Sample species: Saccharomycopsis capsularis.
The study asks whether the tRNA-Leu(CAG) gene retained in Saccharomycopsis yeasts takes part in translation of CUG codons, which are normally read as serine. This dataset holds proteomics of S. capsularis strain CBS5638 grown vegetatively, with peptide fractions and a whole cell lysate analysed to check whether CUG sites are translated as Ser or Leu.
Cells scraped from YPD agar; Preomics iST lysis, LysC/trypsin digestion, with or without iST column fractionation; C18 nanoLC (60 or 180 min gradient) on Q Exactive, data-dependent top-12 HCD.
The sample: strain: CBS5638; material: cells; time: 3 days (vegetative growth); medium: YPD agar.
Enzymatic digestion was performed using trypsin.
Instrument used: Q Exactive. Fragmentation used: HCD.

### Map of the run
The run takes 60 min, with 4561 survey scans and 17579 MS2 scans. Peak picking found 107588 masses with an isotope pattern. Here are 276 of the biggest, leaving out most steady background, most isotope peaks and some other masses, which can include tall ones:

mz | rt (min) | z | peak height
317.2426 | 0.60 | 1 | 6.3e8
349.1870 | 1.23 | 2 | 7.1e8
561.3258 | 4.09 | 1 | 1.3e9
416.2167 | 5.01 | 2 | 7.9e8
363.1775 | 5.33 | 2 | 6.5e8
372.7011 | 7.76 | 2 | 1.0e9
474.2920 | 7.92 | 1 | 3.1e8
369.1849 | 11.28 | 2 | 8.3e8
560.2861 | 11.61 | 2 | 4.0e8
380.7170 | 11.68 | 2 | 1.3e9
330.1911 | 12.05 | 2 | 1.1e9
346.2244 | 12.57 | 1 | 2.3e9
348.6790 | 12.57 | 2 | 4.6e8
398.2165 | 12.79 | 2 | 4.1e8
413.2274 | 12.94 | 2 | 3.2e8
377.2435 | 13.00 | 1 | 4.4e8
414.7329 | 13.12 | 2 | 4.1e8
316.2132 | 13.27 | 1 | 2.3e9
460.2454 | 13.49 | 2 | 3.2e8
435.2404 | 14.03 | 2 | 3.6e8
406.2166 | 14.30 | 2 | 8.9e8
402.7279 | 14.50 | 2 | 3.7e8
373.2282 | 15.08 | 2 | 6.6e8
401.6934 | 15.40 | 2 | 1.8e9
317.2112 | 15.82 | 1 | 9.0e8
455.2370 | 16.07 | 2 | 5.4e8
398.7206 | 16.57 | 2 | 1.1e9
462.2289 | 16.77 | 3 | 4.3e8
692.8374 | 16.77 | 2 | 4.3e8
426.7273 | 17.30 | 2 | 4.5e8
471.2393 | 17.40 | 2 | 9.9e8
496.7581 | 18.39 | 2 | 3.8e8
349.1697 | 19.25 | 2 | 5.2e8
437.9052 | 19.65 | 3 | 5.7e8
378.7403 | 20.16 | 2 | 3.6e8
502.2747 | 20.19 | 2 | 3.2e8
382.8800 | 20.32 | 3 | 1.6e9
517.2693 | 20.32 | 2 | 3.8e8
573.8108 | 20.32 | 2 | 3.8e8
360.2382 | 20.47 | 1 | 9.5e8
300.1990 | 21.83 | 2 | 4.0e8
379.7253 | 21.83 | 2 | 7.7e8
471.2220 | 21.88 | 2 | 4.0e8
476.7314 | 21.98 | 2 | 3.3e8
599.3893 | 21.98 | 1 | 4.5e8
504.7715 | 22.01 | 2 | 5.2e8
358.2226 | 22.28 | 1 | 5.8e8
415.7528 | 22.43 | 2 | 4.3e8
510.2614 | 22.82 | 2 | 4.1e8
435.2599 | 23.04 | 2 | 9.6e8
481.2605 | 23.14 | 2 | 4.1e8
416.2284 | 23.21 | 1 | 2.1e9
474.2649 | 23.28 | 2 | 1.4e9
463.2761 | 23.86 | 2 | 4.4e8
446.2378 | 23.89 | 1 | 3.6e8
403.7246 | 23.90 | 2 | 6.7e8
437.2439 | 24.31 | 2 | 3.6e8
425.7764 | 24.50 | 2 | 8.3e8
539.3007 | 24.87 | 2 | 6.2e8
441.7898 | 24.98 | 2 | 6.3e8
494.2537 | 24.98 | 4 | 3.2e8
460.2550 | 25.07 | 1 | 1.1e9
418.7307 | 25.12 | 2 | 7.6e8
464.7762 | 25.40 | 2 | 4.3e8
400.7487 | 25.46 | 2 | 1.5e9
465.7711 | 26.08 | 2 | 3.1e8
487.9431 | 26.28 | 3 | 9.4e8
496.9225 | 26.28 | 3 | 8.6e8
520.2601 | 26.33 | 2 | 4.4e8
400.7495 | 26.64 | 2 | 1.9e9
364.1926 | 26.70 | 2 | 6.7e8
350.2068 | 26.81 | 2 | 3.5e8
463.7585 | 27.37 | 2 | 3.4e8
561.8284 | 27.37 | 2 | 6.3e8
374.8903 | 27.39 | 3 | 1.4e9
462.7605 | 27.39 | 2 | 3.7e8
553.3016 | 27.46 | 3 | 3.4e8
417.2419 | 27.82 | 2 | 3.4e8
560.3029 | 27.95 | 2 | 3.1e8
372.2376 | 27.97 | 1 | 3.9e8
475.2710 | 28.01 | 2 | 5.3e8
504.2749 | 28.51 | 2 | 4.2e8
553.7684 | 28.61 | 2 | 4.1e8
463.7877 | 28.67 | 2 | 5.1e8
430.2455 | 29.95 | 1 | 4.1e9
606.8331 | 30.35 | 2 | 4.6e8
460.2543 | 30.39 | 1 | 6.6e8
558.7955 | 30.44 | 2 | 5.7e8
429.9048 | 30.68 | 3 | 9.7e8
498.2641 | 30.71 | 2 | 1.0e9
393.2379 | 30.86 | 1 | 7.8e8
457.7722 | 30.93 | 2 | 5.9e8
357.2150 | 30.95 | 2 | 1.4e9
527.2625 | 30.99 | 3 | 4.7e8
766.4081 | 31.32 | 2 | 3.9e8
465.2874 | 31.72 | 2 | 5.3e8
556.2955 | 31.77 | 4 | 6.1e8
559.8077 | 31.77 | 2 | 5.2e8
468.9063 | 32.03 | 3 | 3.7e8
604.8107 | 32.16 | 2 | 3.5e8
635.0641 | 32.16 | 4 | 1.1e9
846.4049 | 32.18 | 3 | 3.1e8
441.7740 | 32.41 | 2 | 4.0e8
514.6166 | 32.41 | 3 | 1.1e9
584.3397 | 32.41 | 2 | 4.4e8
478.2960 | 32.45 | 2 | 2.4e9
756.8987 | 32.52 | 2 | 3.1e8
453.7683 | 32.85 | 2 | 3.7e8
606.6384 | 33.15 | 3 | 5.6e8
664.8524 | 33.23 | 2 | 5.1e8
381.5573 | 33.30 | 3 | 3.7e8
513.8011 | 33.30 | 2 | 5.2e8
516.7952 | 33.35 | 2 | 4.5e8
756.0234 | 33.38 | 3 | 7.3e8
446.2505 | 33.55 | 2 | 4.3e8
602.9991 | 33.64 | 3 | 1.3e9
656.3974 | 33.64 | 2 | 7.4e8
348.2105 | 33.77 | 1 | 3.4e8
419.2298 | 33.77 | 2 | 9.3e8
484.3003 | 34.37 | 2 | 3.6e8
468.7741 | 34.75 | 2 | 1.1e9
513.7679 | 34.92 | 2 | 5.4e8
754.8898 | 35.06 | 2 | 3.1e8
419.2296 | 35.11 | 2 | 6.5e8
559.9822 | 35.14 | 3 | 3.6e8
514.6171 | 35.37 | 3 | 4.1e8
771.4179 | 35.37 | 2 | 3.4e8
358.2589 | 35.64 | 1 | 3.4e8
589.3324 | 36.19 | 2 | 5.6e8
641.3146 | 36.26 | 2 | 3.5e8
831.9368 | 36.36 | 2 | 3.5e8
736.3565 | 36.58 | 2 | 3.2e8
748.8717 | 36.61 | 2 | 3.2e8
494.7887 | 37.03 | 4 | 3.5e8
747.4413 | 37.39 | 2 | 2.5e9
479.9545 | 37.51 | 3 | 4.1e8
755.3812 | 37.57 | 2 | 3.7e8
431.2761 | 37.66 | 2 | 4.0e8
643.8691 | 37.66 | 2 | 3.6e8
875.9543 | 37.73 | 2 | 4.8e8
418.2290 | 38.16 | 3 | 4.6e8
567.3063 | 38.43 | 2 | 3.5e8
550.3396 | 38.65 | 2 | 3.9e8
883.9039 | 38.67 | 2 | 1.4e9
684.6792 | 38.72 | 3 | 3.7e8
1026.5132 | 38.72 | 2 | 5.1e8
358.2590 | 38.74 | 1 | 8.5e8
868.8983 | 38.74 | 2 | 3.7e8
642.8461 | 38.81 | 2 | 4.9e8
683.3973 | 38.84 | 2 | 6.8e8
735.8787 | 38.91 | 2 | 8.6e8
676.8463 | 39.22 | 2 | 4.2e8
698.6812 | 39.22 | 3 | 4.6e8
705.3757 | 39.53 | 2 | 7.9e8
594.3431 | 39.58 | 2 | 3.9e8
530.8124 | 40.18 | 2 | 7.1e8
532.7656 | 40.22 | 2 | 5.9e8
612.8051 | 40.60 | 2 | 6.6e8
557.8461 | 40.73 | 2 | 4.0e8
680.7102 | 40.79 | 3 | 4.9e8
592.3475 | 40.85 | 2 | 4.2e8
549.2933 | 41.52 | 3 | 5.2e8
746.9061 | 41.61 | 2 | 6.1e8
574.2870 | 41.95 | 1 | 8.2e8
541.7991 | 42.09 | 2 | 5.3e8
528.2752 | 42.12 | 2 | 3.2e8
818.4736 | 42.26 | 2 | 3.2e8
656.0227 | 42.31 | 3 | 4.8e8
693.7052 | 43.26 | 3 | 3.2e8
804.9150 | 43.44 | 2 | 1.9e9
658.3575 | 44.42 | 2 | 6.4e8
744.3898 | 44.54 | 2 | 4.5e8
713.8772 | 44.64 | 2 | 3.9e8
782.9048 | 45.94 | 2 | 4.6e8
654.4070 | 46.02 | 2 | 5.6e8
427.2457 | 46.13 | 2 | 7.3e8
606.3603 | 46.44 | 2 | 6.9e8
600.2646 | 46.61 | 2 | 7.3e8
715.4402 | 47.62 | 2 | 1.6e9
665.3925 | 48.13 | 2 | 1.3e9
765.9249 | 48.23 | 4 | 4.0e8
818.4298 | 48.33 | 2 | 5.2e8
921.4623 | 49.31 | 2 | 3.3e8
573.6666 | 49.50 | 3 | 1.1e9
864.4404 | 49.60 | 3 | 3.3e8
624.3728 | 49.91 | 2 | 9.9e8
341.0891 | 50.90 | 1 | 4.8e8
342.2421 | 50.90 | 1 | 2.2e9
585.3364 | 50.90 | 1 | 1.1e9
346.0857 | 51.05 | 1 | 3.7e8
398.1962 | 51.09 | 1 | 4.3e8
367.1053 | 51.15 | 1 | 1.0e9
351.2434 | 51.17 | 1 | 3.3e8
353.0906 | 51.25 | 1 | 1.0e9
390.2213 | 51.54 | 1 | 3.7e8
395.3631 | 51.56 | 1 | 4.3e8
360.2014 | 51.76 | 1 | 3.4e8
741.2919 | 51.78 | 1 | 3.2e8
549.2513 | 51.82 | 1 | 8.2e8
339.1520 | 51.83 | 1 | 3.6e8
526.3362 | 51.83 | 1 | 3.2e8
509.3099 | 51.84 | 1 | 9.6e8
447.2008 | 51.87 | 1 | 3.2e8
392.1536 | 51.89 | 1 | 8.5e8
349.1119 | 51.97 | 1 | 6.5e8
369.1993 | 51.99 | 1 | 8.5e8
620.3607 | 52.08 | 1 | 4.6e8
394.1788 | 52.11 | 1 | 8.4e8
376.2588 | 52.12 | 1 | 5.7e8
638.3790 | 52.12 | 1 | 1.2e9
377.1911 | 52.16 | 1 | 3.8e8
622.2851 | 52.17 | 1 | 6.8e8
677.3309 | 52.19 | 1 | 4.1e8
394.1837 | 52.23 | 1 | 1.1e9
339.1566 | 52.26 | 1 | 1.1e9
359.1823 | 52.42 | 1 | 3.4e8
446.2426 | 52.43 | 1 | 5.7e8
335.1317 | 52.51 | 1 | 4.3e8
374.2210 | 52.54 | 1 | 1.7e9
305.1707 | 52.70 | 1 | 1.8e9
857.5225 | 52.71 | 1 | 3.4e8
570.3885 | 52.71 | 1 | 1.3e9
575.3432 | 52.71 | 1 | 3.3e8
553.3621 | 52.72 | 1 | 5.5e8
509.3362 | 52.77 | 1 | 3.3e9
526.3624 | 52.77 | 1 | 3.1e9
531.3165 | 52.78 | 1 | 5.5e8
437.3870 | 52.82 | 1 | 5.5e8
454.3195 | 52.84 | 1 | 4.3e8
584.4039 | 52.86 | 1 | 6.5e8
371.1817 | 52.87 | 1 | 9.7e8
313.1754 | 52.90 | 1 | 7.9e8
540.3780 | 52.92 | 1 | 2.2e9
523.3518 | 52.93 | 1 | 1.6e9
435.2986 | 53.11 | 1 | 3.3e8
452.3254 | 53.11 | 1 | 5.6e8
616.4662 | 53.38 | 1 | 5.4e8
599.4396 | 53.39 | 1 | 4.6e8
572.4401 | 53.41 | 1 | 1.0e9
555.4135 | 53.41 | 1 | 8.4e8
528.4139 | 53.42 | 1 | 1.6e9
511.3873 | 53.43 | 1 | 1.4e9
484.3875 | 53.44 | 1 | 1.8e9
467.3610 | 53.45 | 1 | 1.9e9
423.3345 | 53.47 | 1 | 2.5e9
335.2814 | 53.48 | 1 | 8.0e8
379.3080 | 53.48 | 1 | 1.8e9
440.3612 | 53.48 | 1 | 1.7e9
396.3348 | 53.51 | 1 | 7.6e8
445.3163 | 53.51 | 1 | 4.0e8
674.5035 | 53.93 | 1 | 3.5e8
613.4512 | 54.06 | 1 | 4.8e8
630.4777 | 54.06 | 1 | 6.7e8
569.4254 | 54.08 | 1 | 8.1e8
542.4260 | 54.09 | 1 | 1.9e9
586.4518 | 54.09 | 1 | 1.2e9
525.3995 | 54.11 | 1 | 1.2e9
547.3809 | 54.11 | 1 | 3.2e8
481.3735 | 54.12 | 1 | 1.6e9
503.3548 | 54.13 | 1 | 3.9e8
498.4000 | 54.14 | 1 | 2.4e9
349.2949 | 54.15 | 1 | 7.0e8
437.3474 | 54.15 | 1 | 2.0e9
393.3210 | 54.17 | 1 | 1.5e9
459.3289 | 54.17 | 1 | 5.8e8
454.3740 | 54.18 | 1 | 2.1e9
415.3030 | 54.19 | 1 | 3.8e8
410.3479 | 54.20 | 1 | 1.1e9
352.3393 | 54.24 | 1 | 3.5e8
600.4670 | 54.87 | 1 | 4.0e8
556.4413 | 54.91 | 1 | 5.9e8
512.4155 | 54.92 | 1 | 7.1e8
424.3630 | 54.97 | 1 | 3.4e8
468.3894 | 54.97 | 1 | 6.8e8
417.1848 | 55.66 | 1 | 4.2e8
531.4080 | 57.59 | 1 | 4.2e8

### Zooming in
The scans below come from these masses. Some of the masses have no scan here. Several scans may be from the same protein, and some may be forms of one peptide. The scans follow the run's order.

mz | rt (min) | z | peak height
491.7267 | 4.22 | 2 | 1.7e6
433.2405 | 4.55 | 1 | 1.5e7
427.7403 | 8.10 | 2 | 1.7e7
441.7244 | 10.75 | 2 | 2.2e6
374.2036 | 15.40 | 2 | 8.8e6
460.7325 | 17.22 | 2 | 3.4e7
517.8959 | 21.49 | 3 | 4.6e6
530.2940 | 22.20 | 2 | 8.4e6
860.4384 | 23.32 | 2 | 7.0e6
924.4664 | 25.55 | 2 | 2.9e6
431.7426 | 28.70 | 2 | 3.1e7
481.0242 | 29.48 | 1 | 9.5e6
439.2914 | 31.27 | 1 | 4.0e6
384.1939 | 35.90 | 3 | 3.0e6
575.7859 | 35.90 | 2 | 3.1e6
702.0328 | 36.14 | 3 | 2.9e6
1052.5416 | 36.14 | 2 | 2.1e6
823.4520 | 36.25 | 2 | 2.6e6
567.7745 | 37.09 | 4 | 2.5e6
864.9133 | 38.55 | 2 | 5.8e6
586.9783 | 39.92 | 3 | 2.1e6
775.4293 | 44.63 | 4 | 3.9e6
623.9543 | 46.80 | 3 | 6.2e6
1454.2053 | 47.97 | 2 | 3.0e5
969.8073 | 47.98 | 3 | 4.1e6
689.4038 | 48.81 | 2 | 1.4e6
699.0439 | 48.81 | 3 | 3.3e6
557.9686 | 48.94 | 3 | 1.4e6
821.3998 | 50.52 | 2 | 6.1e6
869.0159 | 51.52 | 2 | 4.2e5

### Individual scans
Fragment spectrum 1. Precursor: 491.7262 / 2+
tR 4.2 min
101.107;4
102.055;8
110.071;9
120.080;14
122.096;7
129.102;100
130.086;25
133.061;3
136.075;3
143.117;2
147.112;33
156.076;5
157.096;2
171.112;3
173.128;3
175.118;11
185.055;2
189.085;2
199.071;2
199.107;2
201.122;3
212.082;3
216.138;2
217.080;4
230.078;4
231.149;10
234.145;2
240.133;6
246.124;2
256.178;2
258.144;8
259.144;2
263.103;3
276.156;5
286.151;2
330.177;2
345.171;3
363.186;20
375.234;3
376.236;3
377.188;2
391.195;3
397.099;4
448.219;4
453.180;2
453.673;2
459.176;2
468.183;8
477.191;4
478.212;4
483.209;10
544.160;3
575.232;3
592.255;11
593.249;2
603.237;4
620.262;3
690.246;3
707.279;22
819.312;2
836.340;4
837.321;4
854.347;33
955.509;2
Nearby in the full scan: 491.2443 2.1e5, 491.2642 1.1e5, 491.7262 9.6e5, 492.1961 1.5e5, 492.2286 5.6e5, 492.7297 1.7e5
Peaks accounted for: {"101.107": "a1", "102.055": "imm E", "120.080": "imm F", "129.102": "y1-H2O", "130.086": "y1-NH3", "147.112": "y1", "189.085": "int SE-CO", "199.071": "int SE-H2O", "217.080": "int SE", "230.078": "int DN", "258.144": "y2-H2O", "259.144": "b2-NH3", "263.103": "int FD", "276.156": "y2", "345.171": "y3-H2O", "363.186": "y3", "391.195": "b3", "478.212": "y4", "483.209": "prec-NH3++", "575.232": "y5-NH3", "592.255": "y5", "603.237": "b5-NH3", "620.262": "b5", "690.246": "y6-NH3", "707.279": "y6", "819.312": "b7-NH3", "836.340": "b7", "837.321": "y7-NH3", "854.347": "y7"}
Candidate: KFDNDSEK
Reliability: almost certain
Other possibilities: -
Source protein: Actin-related protein 3 (DASC09_028270, A0AAV5QL51, Saccharomycopsis crataegensis)

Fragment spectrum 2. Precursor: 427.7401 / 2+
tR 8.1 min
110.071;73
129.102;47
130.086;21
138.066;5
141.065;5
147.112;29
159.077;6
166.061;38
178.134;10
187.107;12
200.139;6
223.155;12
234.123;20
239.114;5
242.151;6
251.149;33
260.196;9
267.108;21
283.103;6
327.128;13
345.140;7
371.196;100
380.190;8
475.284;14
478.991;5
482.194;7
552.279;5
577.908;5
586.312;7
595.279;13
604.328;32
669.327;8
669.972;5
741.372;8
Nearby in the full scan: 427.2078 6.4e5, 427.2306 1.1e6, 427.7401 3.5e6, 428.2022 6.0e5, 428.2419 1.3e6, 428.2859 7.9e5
Peaks accounted for: none made
Candidate: unknown

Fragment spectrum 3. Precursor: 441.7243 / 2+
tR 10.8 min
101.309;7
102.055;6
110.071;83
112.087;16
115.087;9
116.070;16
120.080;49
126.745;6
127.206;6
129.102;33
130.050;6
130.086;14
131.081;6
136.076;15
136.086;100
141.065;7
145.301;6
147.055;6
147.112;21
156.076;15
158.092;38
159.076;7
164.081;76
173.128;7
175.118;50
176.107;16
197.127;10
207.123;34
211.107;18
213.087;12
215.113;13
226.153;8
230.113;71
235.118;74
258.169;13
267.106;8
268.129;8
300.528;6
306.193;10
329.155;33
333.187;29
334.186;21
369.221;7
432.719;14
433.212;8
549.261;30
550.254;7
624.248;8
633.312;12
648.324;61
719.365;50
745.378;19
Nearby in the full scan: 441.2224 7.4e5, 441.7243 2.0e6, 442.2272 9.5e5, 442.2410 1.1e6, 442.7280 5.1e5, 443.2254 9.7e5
Peaks accounted for: {"102.055": "imm E", "110.071": "imm H", "112.087": "imm R-NH3", "131.081": "int GT-CO", "136.086": "a1", "141.065": "int GT-H2O", "158.092": "y1-NH3", "159.076": "int GT", "164.081": "b1", "175.118": "y1", "207.123": "a2", "235.118": "b2", "306.193": "a3", "333.187": "y3", "334.186": "b3", "432.719": "prec-H2O++", "433.212": "prec-NH3++", "549.261": "y5", "550.254": "b5", "648.324": "y6", "719.365": "y7"}
Candidate: (+26)-HAVSEGTR
Reliability: highly likely
Other possibilities: -
Source protein: Histone H2B (DASC09_058670, A0AAV5QUR4, Saccharomycopsis crataegensis)

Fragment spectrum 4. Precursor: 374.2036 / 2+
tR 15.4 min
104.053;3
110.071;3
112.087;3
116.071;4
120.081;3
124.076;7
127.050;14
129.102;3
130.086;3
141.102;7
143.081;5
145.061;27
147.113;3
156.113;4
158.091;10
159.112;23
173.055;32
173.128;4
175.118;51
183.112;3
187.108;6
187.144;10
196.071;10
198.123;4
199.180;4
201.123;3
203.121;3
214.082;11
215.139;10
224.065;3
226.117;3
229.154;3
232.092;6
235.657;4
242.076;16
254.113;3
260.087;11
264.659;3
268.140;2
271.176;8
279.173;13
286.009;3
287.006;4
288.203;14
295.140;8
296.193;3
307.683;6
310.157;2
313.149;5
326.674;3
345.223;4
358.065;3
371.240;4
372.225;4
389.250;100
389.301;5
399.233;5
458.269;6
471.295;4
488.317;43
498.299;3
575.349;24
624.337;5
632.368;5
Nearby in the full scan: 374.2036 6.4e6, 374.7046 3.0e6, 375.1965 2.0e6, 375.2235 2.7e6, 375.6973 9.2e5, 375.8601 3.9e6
Peaks accounted for: {"112.087": "imm R-NH3", "145.061": "a2", "158.091": "y1-NH3", "159.112": "int SV-CO", "173.055": "b2", "173.128": "int VT-CO", "175.118": "y1", "183.112": "int VT-H2O", "187.108": "int SV", "187.144": "int TL-CO", "201.123": "int VT", "215.139": "int TL", "232.092": "a3", "235.657": "y4-H2O++", "242.076": "b3-H2O", "260.087": "b3", "271.176": "y2-NH3", "279.173": "y5-H2O++", "288.203": "y2", "307.683": "y6-H2O++", "371.240": "y3-H2O", "372.225": "y3-NH3", "389.250": "y3", "471.295": "y4-NH3", "488.317": "y4", "575.349": "y5", "632.368": "y6"}
Candidate: DGSVTLR
Reliability: almost certain
Other possibilities: -
Source protein: glycine--tRNA ligase (DASC09_035270, A0AAV5QNU7, Saccharomycopsis crataegensis)

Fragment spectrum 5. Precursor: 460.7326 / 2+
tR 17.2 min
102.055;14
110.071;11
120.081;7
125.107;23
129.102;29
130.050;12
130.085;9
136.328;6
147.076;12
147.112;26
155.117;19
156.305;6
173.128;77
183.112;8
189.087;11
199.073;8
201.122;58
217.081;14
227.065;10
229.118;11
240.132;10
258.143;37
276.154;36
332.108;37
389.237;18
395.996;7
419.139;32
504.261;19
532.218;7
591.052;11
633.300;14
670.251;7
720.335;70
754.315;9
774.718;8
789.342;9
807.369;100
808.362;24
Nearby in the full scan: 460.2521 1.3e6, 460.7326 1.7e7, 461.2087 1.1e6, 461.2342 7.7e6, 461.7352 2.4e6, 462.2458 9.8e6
Peaks accounted for: {"102.055": "imm E", "129.102": "y1-H2O", "130.085": "y1-NH3", "147.112": "y1", "173.128": "a2", "183.112": "b2-H2O", "189.087": "int SE-CO", "201.122": "b2", "217.081": "int SE", "229.118": "int DI", "258.143": "y2-H2O", "276.154": "y2", "332.108": "int SED", "389.237": "y3", "419.139": "int SSED", "504.261": "y4", "532.218": "b5", "633.300": "y5", "720.335": "y6", "807.369": "y7"}
Candidate: LSSEDIEK
Reliability: almost certain
Other possibilities: -
Source protein: non-chaperonin molecular chaperone ATPase (DASC09_016830, A0AAV5QHV0, Saccharomycopsis crataegensis)

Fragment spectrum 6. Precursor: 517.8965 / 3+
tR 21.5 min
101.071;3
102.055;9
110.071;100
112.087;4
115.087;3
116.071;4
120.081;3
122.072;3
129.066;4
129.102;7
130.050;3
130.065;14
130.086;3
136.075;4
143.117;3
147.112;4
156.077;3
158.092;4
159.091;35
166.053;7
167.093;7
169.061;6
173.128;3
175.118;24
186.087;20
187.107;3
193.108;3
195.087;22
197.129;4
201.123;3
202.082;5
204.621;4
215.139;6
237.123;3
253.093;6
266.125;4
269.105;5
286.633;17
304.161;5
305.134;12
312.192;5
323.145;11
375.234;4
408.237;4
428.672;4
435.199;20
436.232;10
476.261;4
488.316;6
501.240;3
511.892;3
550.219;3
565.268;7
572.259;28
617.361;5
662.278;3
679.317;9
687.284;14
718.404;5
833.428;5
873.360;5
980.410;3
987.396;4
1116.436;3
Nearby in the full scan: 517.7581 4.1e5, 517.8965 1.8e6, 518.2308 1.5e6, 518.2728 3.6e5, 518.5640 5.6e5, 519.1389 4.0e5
Peaks accounted for: {"101.071": "imm Q", "102.055": "imm E", "110.071": "imm H", "112.087": "imm R-NH3", "158.092": "y1-NH3", "159.091": "imm W", "167.093": "a2", "175.118": "y1", "186.087": "int GQ", "195.087": "b2", "253.093": "int DH", "269.105": "int HM", "286.633": "y4++", "304.161": "y2", "305.134": "b3-H2O", "323.145": "b3", "408.237": "a4", "428.672": "y6-NH3++", "435.199": "y3", "436.232": "b4", "511.892": "prec-H2O+++", "550.219": "y8-NH3++", "565.268": "b5", "572.259": "y4", "662.278": "b6-NH3", "679.317": "b6", "687.284": "y5", "873.360": "y6", "980.410": "b8", "987.396": "y7", "1116.436": "y8"}
Candidate: HGQIENWDHMER
Reliability: almost certain
Other possibilities: -
Source protein: Actin-related protein 3 (DASC09_028270, A0AAV5QL51, Saccharomycopsis crataegensis)

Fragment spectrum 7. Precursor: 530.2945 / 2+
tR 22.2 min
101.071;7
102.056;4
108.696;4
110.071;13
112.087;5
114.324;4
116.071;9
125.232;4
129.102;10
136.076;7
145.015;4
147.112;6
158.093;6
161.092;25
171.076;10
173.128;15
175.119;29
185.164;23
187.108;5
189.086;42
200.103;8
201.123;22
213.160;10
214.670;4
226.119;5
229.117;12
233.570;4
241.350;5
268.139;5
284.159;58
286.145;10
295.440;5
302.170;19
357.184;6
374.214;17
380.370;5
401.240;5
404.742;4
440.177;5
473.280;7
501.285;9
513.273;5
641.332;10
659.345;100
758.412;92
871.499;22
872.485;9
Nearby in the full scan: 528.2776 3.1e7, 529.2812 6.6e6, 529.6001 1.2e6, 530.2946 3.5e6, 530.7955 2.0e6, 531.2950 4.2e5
Peaks accounted for: {"101.071": "imm Q", "102.056": "imm E", "112.087": "imm R-NH3", "158.093": "y1-NH3", "161.092": "a2", "171.076": "b2-H2O", "173.128": "int SI-CO", "175.119": "y1", "185.164": "int IV-CO", "189.086": "b2", "200.103": "int AQ", "201.123": "int SI", "213.160": "int IV", "229.117": "int VE", "284.159": "b3-H2O", "302.170": "b3", "357.184": "y3-NH3", "374.214": "y3", "401.240": "b4", "473.280": "y4", "513.273": "y5-NH3", "641.332": "y6-H2O", "659.345": "y6", "758.412": "y7", "871.499": "y8"}
Candidate: TSIVEGVAQR
Reliability: almost certain
Other possibilities: -
Source protein: Chaperone ATPase (DASC09_013090, A0AAV5QGY0, Saccharomycopsis crataegensis)

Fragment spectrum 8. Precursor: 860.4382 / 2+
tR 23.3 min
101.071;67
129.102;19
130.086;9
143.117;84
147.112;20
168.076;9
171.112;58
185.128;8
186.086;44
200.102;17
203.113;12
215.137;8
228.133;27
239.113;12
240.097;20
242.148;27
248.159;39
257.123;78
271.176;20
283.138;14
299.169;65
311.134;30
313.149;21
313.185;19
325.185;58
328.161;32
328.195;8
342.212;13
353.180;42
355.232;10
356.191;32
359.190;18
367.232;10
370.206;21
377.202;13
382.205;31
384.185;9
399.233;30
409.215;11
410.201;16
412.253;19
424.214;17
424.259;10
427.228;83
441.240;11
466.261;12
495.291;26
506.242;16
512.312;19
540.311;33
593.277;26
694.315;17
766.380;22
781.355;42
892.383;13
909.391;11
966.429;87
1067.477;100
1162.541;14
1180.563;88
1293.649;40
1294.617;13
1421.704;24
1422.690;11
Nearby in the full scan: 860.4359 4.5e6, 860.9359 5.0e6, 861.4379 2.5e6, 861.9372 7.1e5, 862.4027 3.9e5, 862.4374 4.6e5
Peaks accounted for: {"101.071": "imm Q", "129.102": "y1-H2O", "130.086": "y1-NH3", "143.117": "a2", "147.112": "y1", "171.112": "b2", "185.128": "int AI", "186.086": "int QG", "215.137": "int LT", "228.133": "int VQ", "242.148": "int GAI", "248.159": "y2", "257.123": "int QGA", "271.176": "a3", "299.169": "b3", "328.195": "a4", "355.232": "int GAIL", "356.191": "b4", "359.190": "y3-H2O", "370.206": "int QGAI", "377.202": "y3", "399.233": "a5", "409.215": "b5-H2O", "410.201": "b5-NH3", "427.228": "b5", "506.242": "y4", "540.311": "b6", "593.277": "y5", "694.315": "y6", "766.380": "y15-H2O++", "781.355": "y7", "892.383": "y8-NH3", "966.429": "y9", "1067.477": "y10", "1162.541": "y11-H2O", "1180.563": "y11", "1293.649": "y12", "1421.704": "y14"}
Candidate: AVQGAILTGQSTSEETK
Reliability: almost certain
Other possibilities: -
Source protein: non-chaperonin molecular chaperone ATPase (DASC09_016830, A0AAV5QHV0, Saccharomycopsis crataegensis)

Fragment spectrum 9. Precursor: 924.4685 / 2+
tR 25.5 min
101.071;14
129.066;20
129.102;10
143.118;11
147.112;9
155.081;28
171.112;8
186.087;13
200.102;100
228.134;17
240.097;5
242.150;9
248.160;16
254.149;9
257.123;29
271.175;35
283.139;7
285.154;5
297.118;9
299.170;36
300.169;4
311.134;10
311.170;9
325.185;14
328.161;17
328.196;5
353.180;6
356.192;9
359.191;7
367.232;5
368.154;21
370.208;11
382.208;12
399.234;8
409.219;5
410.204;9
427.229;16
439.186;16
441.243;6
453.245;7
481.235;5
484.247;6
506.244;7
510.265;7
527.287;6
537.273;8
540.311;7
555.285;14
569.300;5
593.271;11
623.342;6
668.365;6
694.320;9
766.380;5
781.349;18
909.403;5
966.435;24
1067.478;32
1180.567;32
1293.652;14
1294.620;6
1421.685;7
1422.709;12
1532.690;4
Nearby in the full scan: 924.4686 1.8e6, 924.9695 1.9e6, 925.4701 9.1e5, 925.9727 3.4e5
Relative to scan 8, the neutral mass is about 128.06 Da heavier. Shared peaks include scan 8's y5, y6, y7, y9, y10, y11, y12 and y14. Moved by the same mass: scan 8's b2 to 299.170 (b4 here), b3 to 427.229 (b5 here), b4 to 484.247 (b6 here), b5 to 555.285 (b7 here), b6 to 668.365 (b8 here).
Peaks accounted for: {"101.071": "a2", "129.066": "b2", "129.102": "y1-H2O", "143.118": "int AV-CO", "147.112": "y1", "171.112": "int AV", "186.087": "int QG", "200.102": "b3", "228.134": "int VQ", "242.150": "int AAV", "248.160": "y2", "257.123": "int QGA", "271.175": "a4", "285.154": "int VQG", "299.170": "b4", "356.192": "int AVQG", "359.191": "y3-H2O", "370.208": "int AAVQ", "399.234": "a5", "409.219": "b5-H2O", "410.204": "b5-NH3", "427.229": "b5", "484.247": "b6", "506.244": "y4", "527.287": "a7", "537.273": "b7-H2O", "555.285": "b7", "593.271": "y5", "668.365": "b8", "694.320": "y6", "766.380": "y15-H2O++", "781.349": "y7", "909.403": "y8", "966.435": "y9", "1067.478": "y10", "1180.567": "y11", "1293.652": "y12", "1421.685": "y14"}
Candidate: GAAVQGAILTGQSTSEETK
Reliability: almost certain
Other possibilities: -
Source protein: non-chaperonin molecular chaperone ATPase (DASC09_016830, A0AAV5QHV0, Saccharomycopsis crataegensis)

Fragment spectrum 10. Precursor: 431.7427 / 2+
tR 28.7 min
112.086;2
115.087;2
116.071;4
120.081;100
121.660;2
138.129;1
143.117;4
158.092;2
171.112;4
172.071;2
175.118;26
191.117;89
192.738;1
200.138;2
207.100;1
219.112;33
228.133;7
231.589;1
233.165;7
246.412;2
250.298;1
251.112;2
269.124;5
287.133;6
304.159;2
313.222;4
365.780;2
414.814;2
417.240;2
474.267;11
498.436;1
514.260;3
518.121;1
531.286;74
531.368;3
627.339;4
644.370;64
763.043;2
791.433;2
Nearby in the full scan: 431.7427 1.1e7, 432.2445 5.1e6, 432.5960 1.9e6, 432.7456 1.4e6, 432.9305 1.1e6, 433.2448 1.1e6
Peaks accounted for: {"112.086": "imm R-NH3", "120.081": "imm F", "143.117": "int LG-CO", "158.092": "y1-NH3", "171.112": "int LG", "175.118": "y1", "191.117": "a2", "219.112": "b2", "228.133": "int LGG", "287.133": "y2-NH3", "304.159": "y2", "417.240": "y3", "474.267": "y4", "514.260": "y5-NH3", "531.286": "y5", "627.339": "y6-NH3", "644.370": "y6", "791.433": "y7"}
Candidate: AFLGGIER
Reliability: almost certain
Other possibilities: -
Source protein: Translation initiation factor eIF5 (DASC09_029790, A0AAV5QMI5, Saccharomycopsis crataegensis)

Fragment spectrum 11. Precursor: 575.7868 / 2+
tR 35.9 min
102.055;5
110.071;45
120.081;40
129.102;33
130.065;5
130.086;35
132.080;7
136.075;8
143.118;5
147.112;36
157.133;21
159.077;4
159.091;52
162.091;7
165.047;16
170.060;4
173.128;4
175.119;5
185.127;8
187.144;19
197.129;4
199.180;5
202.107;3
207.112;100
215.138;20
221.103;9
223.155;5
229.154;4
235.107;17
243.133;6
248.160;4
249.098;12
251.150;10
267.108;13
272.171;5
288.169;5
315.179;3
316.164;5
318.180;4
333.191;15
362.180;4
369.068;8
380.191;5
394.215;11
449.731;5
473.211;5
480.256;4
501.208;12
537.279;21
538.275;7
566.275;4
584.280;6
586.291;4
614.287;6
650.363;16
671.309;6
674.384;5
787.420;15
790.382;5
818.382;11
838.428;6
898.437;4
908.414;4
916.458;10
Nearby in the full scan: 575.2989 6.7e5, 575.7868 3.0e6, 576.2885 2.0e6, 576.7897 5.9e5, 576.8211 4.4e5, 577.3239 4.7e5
Peaks accounted for: {"102.055": "imm E", "110.071": "imm H", "120.081": "imm F", "129.102": "y1-H2O", "130.086": "y1-NH3", "147.112": "y1", "159.091": "imm W", "207.112": "a2", "223.155": "int HL-CO", "235.107": "b2", "249.098": "int EH-H2O", "251.150": "int HL", "267.108": "int EH", "315.179": "y2-H2O", "316.164": "y2-NH3", "318.180": "int LGF", "333.191": "y2", "362.180": "int EHL-H2O", "380.191": "int EHL", "394.215": "y6++", "449.731": "y7-H2O++", "473.211": "a4", "480.256": "y3", "501.208": "b4", "537.279": "y4", "614.287": "b5", "650.363": "y5", "671.309": "b6", "787.420": "y6", "790.382": "a7", "818.382": "b7", "916.458": "y7"}
Candidate: SFEHLGFWK
Reliability: almost certain
Other possibilities: -
Source protein: Rab family GTPase (DASC09_009890, A0AAV5QG78, Saccharomycopsis crataegensis)

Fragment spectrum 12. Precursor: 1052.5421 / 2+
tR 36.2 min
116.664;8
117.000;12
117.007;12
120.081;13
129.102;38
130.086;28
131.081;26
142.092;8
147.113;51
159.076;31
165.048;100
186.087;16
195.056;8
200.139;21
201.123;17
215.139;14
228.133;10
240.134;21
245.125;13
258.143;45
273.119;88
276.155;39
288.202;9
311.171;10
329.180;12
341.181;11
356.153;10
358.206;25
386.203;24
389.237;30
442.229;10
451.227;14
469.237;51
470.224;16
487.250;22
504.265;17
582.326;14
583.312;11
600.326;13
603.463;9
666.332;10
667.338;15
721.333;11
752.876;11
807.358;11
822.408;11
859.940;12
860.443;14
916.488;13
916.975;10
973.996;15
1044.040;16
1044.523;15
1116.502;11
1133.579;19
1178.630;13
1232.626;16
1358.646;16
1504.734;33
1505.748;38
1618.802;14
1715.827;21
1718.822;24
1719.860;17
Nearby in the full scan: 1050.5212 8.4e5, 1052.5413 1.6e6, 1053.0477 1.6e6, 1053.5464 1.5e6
Relative to scan 5, this peptide measures about 1183.62 Da heavier. Recurring here: that scan's y1, y2, y3, y4 and y7. Shifted by that mass: that scan's b5 to 1715.827 (b17 here).
Peaks accounted for: {"129.102": "y1-H2O", "130.086": "y1-NH3", "131.081": "a2", "147.113": "y1", "159.076": "b2", "186.087": "int AN", "200.139": "int NI-CO", "201.123": "int IS", "215.139": "int IT", "228.133": "int NI", "245.125": "a3", "258.143": "y2-H2O", "273.119": "b3", "276.155": "y2", "311.171": "int NIT-H2O", "329.180": "int NIT", "358.206": "a4", "386.203": "b4", "389.237": "y3", "469.237": "b5-H2O", "470.224": "b5-NH3", "487.250": "b5", "504.265": "y4", "582.326": "b6-H2O", "583.312": "b6-NH3", "600.326": "b6", "752.876": "y14++", "807.358": "y7", "859.940": "y16++", "860.443": "y16++ M+1", "916.488": "y17++", "1044.040": "prec-NH3++", "1133.579": "y10", "1232.626": "y11", "1504.734": "y14", "1505.748": "y14 M+1", "1715.827": "b17"}
Candidate: SANITISNAVGRLSSEDIEK
Reliability: almost certain
Other possibilities: -
Source protein: non-chaperonin molecular chaperone ATPase (DASC09_016830, A0AAV5QHV0, Saccharomycopsis crataegensis)

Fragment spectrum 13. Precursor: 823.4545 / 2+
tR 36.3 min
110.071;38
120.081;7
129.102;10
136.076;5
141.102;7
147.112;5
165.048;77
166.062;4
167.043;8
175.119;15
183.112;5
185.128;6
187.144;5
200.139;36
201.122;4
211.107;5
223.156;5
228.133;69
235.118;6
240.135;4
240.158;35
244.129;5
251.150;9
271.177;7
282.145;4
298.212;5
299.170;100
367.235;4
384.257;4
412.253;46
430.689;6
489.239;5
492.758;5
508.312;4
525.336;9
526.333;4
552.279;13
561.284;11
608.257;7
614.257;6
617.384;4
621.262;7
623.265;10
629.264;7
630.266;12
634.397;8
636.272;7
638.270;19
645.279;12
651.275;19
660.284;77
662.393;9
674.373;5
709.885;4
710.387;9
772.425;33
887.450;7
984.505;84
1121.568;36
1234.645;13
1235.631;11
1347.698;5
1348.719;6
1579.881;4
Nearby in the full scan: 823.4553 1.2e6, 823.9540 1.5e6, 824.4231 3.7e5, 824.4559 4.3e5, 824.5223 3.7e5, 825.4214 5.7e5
Peaks accounted for: {"110.071": "imm H", "175.119": "y1", "185.128": "int IA", "200.139": "a2", "211.107": "b2-NH3", "223.156": "int IH-CO", "228.133": "b2", "235.118": "int HP", "251.150": "int IH", "271.177": "a3", "282.145": "b3-NH3", "298.212": "int IAI", "299.170": "b3", "384.257": "a4", "412.253": "b4", "489.239": "y5", "492.758": "y10++", "508.312": "b5-NH3", "525.336": "b5", "552.279": "y11-H2O++", "561.284": "y11++", "634.397": "a6", "662.393": "b6", "674.373": "y13++", "709.885": "y14++", "772.425": "y8", "887.450": "y9", "984.505": "y10", "1121.568": "y11", "1234.645": "y12"}
Candidate: NIAIIHPDLGIGGAER
Reliability: almost certain
Other possibilities: -
Source protein: Alpha-1,3/1,6-mannosyltransferase ALG2 (DASC09_033920, A0AAV5QNF8, Saccharomycopsis crataegensis)

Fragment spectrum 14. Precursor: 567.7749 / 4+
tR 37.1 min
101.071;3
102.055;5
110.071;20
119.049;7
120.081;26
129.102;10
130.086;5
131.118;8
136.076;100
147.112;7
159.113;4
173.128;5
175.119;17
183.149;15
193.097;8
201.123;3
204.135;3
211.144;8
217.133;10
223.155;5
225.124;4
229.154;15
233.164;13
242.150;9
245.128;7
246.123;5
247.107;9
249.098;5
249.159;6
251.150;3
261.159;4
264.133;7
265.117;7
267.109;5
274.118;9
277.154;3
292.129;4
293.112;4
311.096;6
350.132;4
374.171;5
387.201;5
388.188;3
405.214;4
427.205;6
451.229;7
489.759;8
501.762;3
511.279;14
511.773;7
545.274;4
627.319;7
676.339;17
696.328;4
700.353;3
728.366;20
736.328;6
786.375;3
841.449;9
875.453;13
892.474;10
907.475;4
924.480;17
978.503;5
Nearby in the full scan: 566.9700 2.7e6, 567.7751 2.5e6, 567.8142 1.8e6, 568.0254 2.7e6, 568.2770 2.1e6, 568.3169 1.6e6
Peaks accounted for: {"101.071": "a1", "102.055": "imm E", "110.071": "imm H", "120.081": "imm F", "136.076": "imm Y", "173.128": "int SI-CO", "175.119": "y1", "201.123": "int SI", "217.133": "int PF-CO", "223.155": "int HI-CO", "245.128": "int PF", "249.098": "int EH-H2O", "249.159": "int YI-CO", "251.150": "int HI", "264.133": "a2", "265.117": "int YE-CO", "267.109": "int EH", "274.118": "b2-H2O", "277.154": "int YI", "292.129": "b2", "293.112": "int YE", "350.132": "int YEG", "374.171": "int PFE", "387.201": "b3-H2O", "388.188": "b3-NH3", "405.214": "b3", "427.205": "y3", "451.229": "y11+++", "489.759": "y8++", "545.274": "y9-H2O++", "627.319": "y5", "676.339": "y11++", "728.366": "y6", "736.328": "b6-H2O", "786.375": "y13++", "841.449": "y7", "978.503": "y8"}
Candidate: QYIYEGYPFEHITSIHDR
Reliability: almost certain
Other possibilities: -
Source protein: Dck1 protein (DASC09_011730, A0AAV5QGG1, Saccharomycopsis crataegensis)

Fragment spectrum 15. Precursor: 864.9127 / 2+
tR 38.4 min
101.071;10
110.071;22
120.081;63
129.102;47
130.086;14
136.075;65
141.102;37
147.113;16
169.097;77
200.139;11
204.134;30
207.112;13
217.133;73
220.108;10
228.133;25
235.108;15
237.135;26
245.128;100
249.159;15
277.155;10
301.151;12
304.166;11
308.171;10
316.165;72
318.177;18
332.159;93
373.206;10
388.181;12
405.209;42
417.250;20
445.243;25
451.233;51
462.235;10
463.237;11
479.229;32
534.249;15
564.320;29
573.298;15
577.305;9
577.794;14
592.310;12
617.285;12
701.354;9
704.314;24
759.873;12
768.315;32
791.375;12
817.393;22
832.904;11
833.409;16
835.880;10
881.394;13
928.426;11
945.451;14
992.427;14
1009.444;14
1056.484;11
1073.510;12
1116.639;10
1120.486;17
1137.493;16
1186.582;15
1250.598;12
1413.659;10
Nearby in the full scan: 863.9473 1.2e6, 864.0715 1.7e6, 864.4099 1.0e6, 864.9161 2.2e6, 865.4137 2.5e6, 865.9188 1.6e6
Peaks accounted for: {"101.071": "imm Q", "120.081": "imm F", "129.102": "y1-H2O", "130.086": "y1-NH3", "136.075": "imm Y", "147.113": "y1", "204.134": "y2", "207.112": "int AY-CO", "217.133": "a2", "235.108": "int AY", "245.128": "b2", "249.159": "int YL-CO", "277.155": "int YL", "301.151": "y3-NH3", "316.165": "b3", "318.177": "y3", "388.181": "y4-NH3", "405.209": "y4", "451.233": "a4", "479.229": "b4", "534.249": "y5", "564.320": "a5", "592.310": "b5", "617.285": "y11-NH3++", "704.314": "y7-CH4SO", "768.315": "y7", "881.394": "y8", "992.427": "y9-NH3", "1009.444": "y9", "1120.486": "y10-NH3", "1250.598": "y11", "1413.659": "y12"}
Candidate: (+26)-FAAYLQQLSM(ox)ESNGK
Reliability: highly likely
Other possibilities: -
Source protein: Glucose-6-phosphate isomerase (DASC09_046100, A0AAV5QQR8, Saccharomycopsis crataegensis)

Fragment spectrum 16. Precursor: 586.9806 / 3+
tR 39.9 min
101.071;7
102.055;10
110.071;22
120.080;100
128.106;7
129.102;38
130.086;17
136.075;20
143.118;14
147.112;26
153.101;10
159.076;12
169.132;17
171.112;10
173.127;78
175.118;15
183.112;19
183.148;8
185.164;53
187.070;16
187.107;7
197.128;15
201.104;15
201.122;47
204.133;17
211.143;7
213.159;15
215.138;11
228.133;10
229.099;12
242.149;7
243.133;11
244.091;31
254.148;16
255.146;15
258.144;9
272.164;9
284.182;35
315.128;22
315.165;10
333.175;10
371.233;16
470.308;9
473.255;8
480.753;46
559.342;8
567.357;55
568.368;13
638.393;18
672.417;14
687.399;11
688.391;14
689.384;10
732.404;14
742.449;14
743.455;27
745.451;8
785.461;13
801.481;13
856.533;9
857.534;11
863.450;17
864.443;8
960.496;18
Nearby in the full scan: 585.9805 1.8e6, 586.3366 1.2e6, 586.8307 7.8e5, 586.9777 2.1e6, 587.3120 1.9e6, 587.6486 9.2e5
Peaks accounted for: {"102.055": "imm E", "120.080": "imm F", "173.127": "a2", "175.118": "y1", "183.112": "b2-H2O", "201.122": "b2", "228.133": "int GVA", "255.146": "y2-NH3", "258.144": "b3", "284.182": "y5++", "371.233": "y3", "470.308": "y4", "567.357": "y5", "638.393": "y6", "785.461": "y7"}
Candidate: SLGVAM(ox)EGNVFAPVVPR
Reliability: almost certain
Other possibilities: -
Source protein: non-chaperonin molecular chaperone ATPase (DASC09_016830, A0AAV5QHV0, Saccharomycopsis crataegensis)

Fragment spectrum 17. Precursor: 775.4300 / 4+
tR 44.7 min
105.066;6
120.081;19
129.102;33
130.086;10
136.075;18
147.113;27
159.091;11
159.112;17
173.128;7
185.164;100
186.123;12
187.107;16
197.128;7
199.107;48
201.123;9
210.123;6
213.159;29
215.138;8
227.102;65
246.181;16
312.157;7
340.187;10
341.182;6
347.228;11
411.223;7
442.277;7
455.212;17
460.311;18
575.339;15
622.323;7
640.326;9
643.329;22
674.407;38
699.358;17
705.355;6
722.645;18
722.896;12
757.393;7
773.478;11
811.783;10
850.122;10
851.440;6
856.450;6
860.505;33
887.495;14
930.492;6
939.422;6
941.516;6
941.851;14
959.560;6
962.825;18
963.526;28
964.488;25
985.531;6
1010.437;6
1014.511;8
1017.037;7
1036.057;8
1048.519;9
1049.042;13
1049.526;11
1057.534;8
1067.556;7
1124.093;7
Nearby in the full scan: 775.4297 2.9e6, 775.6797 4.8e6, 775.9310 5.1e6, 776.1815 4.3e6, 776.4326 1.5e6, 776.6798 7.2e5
Peaks accounted for: {"129.102": "y1-H2O", "130.086": "y1-NH3", "147.113": "y1", "185.164": "a2", "213.159": "b2", "246.181": "y2", "347.228": "y3", "460.311": "y4", "575.339": "y5", "674.407": "y6", "773.478": "y7", "860.505": "y8", "887.495": "y16++", "963.526": "b18++"}
Candidate: VIPE(me)LAGK(me)LTGMSM(ox)RVPTVDVSVVDLTVK
Reliability: less likely
Other possibilities: VIPE(me)LAGKLTGMSM(ox)R(me)VPTVDVSVVDLTVK [less likely]; VIPE(me)LAGK(me)LTGM(ox)SMRVPTVDVSVVDLTVK [less likely]
Source protein: Glyceraldehyde-3-phosphate dehydrogenase (DASC09_001690, A0AAV5QDP2, Saccharomycopsis crataegensis), if the peptide is right

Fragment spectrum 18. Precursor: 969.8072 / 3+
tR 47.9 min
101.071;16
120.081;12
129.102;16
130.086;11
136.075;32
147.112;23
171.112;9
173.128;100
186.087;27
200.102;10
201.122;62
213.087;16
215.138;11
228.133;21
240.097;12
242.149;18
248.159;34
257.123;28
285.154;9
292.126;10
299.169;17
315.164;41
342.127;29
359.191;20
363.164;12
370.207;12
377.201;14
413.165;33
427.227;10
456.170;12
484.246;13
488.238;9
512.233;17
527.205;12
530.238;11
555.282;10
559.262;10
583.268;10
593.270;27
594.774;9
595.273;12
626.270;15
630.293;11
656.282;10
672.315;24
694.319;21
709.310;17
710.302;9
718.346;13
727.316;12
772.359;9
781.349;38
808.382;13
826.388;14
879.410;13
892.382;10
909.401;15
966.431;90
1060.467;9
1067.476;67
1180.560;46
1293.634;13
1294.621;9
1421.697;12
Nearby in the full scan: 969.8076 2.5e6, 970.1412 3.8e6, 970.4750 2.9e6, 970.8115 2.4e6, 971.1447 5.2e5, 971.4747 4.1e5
Compared with scan 9, the neutral mass is about 1059.48 Da heavier. Recurring here: that scan's y6, y7, y8, y9, y10, y11, y12 and y14.
Peaks accounted for: {"101.071": "imm Q", "129.102": "y1-H2O", "130.086": "y1-NH3", "136.075": "imm Y", "147.112": "y1", "171.112": "int AV", "173.128": "a2", "186.087": "int QG", "200.102": "int GAA", "201.122": "b2", "213.087": "int PD", "215.138": "int LT", "228.133": "int IN", "242.149": "int AVA", "248.159": "y2", "257.123": "int QGA", "285.154": "int VQG", "292.126": "int AYG", "299.169": "int AVQ", "315.164": "b3", "342.127": "int PDE", "359.191": "y3-H2O", "363.164": "int AYGA", "370.207": "int AAVQ", "377.201": "y3", "413.165": "int PDEA", "456.170": "int NPDE", "488.238": "y4-H2O", "512.233": "int PDEAV", "583.268": "int PDEAVA", "593.270": "y5", "656.282": "b6", "694.319": "y6", "709.310": "b7-H2O", "710.302": "b7-NH3", "727.316": "b7", "781.349": "y7", "808.382": "b8-H2O", "826.388": "b8", "879.410": "b9-H2O", "892.382": "y8-NH3", "909.401": "y8", "966.431": "y9", "1067.476": "y10", "1180.560": "y11", "1293.634": "y12", "1421.697": "y14"}
Candidate: SINPDEAVAYGAAVQGAILTGQSTSEETK
Reliability: almost certain
Other possibilities: -
Source protein: non-chaperonin molecular chaperone ATPase (DASC09_016830, A0AAV5QHV0, Saccharomycopsis crataegensis)

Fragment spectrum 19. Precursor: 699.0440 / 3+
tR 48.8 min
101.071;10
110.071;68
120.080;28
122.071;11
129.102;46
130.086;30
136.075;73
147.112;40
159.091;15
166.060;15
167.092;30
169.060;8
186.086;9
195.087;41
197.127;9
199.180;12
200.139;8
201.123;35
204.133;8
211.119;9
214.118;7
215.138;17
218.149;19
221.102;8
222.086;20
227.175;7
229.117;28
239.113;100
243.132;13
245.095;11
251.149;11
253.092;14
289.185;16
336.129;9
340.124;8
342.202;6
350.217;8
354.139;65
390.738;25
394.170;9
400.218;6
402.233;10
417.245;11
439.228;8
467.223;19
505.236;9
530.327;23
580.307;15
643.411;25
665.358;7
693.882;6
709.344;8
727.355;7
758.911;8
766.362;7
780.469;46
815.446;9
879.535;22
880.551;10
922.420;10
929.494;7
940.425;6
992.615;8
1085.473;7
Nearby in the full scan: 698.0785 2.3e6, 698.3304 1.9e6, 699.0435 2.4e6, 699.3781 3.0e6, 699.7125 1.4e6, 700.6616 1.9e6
Peaks accounted for: none made
Candidate: no confident match

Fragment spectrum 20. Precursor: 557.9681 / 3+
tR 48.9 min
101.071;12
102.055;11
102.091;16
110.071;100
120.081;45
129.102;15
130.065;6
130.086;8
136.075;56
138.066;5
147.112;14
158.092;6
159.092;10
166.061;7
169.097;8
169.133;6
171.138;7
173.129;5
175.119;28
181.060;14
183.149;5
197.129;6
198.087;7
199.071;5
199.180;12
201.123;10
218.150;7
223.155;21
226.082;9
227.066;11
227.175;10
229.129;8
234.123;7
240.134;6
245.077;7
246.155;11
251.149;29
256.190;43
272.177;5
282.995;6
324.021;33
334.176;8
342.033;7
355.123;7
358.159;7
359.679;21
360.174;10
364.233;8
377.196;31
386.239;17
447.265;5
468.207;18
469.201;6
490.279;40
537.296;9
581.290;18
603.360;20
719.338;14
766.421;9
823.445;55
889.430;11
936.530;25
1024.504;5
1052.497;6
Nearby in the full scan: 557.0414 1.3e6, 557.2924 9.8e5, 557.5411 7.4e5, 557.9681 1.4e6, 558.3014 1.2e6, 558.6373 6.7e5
Peaks accounted for: {"101.071": "a1", "102.055": "imm E", "110.071": "imm H", "136.075": "imm Y", "158.092": "y1-NH3", "175.119": "y1", "199.180": "int II-CO", "223.155": "int IH-CO", "226.082": "b2-H2O", "227.066": "b2-NH3", "227.175": "int II", "229.129": "y2-NH3", "245.077": "int DE", "246.155": "y2", "251.149": "int IH", "334.176": "int IGY", "355.123": "b3-H2O", "358.159": "int DEI", "359.679": "b6-H2O++", "360.174": "y3-NH3", "364.233": "int IIH", "377.196": "y3", "468.207": "b4-H2O", "490.279": "y4", "537.296": "y9++", "581.290": "b5-H2O", "603.360": "y5", "719.338": "b6-NH3", "766.421": "y6", "823.445": "y7", "889.430": "b8-NH3", "936.530": "y8", "1052.497": "b9-NH3"}
Candidate: QDEIIHIGYLLMAR
Reliability: almost certain
Other possibilities: -
Source protein: Dipeptidyl peptidase 3 (DASC09_004660, A0AAV5QEH5, Saccharomycopsis crataegensis)

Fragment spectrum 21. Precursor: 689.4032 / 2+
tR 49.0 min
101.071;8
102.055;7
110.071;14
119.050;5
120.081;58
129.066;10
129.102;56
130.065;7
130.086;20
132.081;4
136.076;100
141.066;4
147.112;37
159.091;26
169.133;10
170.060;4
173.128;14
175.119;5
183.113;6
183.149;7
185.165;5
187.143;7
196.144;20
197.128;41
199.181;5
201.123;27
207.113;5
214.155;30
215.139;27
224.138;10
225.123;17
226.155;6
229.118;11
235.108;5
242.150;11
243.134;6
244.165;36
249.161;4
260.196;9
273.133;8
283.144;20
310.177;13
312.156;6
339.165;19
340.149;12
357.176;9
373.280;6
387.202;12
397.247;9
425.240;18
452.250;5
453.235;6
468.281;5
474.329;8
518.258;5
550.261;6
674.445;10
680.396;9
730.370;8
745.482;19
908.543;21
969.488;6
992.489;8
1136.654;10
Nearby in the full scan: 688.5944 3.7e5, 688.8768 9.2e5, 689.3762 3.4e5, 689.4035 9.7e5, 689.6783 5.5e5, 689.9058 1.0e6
Peaks accounted for: {"101.071": "a1", "129.102": "y1-H2O", "130.086": "y1-NH3", "136.076": "imm Y", "147.112": "y1", "214.155": "a2", "224.138": "b2-H2O", "225.123": "b2-NH3", "242.150": "b2", "260.196": "y2", "339.165": "b3-H2O", "340.149": "b3-NH3", "357.176": "b3", "373.280": "y3", "452.250": "b4-H2O", "453.235": "b4-NH3", "474.329": "y4", "674.445": "y6", "680.396": "prec-H2O++", "745.482": "y7", "908.543": "y8", "1136.654": "y10"}
Candidate: QLDIYASLTLIK
Reliability: almost certain
Other possibilities: -
Source protein: Isocitrate dehydrogenase [NAD] subunit 1, mitochondrial (DASC09_048570, A0AAV5QSH8, Saccharomycopsis crataegensis)

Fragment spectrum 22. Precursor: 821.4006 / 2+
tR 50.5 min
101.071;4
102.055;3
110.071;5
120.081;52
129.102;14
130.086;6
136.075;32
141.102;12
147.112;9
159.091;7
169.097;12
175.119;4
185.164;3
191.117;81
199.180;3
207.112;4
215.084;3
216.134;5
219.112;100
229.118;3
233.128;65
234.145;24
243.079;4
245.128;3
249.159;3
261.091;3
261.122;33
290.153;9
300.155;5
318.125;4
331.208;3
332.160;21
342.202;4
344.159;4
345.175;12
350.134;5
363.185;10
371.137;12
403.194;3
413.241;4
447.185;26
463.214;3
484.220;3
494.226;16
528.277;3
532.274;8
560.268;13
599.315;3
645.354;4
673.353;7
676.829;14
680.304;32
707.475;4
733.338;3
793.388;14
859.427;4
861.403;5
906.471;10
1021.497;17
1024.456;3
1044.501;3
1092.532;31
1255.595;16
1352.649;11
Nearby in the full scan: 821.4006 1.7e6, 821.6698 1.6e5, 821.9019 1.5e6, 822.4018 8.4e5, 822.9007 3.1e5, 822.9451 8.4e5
Peaks accounted for: {"102.055": "imm E", "120.081": "imm F", "129.102": "y1-H2O", "130.086": "y1-NH3", "136.075": "imm Y", "141.102": "int AP-CO", "147.112": "y1", "159.091": "imm W", "169.097": "int AP", "191.117": "a2", "216.134": "y2-H2O", "219.112": "b2", "229.118": "int DL", "233.128": "int PY-CO", "234.145": "y2", "243.079": "int ME-H2O", "261.091": "int ME", "261.122": "int PY", "300.155": "int ADL", "318.125": "int WM", "332.160": "int APY", "342.202": "int DLI", "345.175": "y3-H2O", "350.134": "int YAD", "363.185": "y3", "403.194": "int APYA", "447.185": "int PYAD", "463.214": "int YADL", "494.226": "y4", "528.277": "int DLIW", "560.268": "int PYADL", "673.353": "int PYADLI", "676.829": "y11++", "680.304": "y5", "793.388": "y6", "906.471": "y7", "1021.497": "y8", "1092.532": "y9", "1255.595": "y10", "1352.649": "y11"}
Candidate: AFAPYADLIWMESK
Reliability: almost certain
Other possibilities: -
Source protein: Isocitrate lyase (DASC09_003340, A0AAV5QE71, Saccharomycopsis crataegensis)

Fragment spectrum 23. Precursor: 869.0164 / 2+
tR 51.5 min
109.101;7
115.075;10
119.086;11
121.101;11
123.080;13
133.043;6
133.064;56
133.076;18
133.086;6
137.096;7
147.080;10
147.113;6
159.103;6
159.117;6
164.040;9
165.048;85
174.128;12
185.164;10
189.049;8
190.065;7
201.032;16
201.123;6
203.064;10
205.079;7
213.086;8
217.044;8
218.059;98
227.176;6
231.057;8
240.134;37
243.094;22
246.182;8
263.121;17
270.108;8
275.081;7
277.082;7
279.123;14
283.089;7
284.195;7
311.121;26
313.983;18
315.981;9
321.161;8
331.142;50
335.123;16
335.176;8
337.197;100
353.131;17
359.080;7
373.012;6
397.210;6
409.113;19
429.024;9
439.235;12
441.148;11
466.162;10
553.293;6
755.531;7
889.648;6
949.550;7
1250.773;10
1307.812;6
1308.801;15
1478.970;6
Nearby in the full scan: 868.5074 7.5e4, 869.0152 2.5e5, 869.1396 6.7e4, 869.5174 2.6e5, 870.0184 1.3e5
Peaks accounted for: none made
Candidate: not identified

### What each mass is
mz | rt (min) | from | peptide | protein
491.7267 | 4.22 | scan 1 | KFDNDSEK | Actin-related protein 3 (A0AAV5QL51)
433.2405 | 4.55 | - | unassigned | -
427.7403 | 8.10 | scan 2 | unassigned | -
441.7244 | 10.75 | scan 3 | (+26)-HAVSEGTR | Histone H2B (A0AAV5QUR4)
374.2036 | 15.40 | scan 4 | DGSVTLR | glycine--tRNA ligase (A0AAV5QNU7)
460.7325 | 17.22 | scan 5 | LSSEDIEK | non-chaperonin molecular chaperone ATPase (A0AAV5QHV0)
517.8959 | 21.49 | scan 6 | HGQIENWDHMER | Actin-related protein 3 (A0AAV5QL51)
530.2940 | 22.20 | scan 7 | TSIVEGVAQR | Chaperone ATPase (A0AAV5QGY0)
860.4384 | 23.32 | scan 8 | AVQGAILTGQSTSEETK | non-chaperonin molecular chaperone ATPase (A0AAV5QHV0)
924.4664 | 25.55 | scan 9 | GAAVQGAILTGQSTSEETK | non-chaperonin molecular chaperone ATPase (A0AAV5QHV0)
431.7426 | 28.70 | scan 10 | AFLGGIER | Translation initiation factor eIF5 (A0AAV5QMI5)
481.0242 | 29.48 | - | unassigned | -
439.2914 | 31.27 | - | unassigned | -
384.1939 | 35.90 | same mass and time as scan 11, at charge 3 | SFEHLGFWK | Rab family GTPase (A0AAV5QG78)
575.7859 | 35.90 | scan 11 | SFEHLGFWK | Rab family GTPase (A0AAV5QG78)
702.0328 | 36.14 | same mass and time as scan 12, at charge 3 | SANITISNAVGRLSSEDIEK | non-chaperonin molecular chaperone ATPase (A0AAV5QHV0)
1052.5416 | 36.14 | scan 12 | SANITISNAVGRLSSEDIEK | non-chaperonin molecular chaperone ATPase (A0AAV5QHV0)
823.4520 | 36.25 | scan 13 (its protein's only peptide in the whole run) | NIAIIHPDLGIGGAER | Alpha-1,3/1,6-mannosyltransferase ALG2 (A0AAV5QNF8) (rests on one peptide)
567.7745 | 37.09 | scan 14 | QYIYEGYPFEHITSIHDR | Dck1 protein (A0AAV5QGG1)
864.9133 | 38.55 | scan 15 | (+26)-FAAYLQQLSM(ox)ESNGK | Glucose-6-phosphate isomerase (A0AAV5QQR8)
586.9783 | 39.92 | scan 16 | SLGVAM(ox)EGNVFAPVVPR | non-chaperonin molecular chaperone ATPase (A0AAV5QHV0)
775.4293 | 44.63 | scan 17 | VIPE(me)LAGK(me)LTGMSM(ox)RVPTVDVSVVDLTVK (only a guess) | Glyceraldehyde-3-phosphate dehydrogenase (A0AAV5QDP2), if the peptide is right
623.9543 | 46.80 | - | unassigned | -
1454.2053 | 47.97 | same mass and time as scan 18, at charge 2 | SINPDEAVAYGAAVQGAILTGQSTSEETK | non-chaperonin molecular chaperone ATPase (A0AAV5QHV0)
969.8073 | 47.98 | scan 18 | SINPDEAVAYGAAVQGAILTGQSTSEETK | non-chaperonin molecular chaperone ATPase (A0AAV5QHV0)
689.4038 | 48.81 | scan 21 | QLDIYASLTLIK | Isocitrate dehydrogenase [NAD] subunit 1, mitochondrial (A0AAV5QSH8)
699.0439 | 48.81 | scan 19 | unassigned | -
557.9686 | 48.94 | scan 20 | QDEIIHIGYLLMAR | Dipeptidyl peptidase 3 (A0AAV5QEH5)
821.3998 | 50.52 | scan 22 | AFAPYADLIWMESK | Isocitrate lyase (A0AAV5QE71)
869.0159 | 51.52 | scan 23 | unassigned | -

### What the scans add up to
- Scans 1 and 6: 2 peptides of Actin-related protein 3 (DASC09_028270, A0AAV5QL51, Saccharomycopsis crataegensis). These scans cover residues 99-110 and 260-267 of its 430 residues.
- Scans 5, 8, 9, 12, 16 and 18: 6 peptides of non-chaperonin molecular chaperone ATPase (DASC09_016830, A0AAV5QHV0, Saccharomycopsis crataegensis). These scans cover residues 362-390, 401-417 and 499-518 of its 610 residues.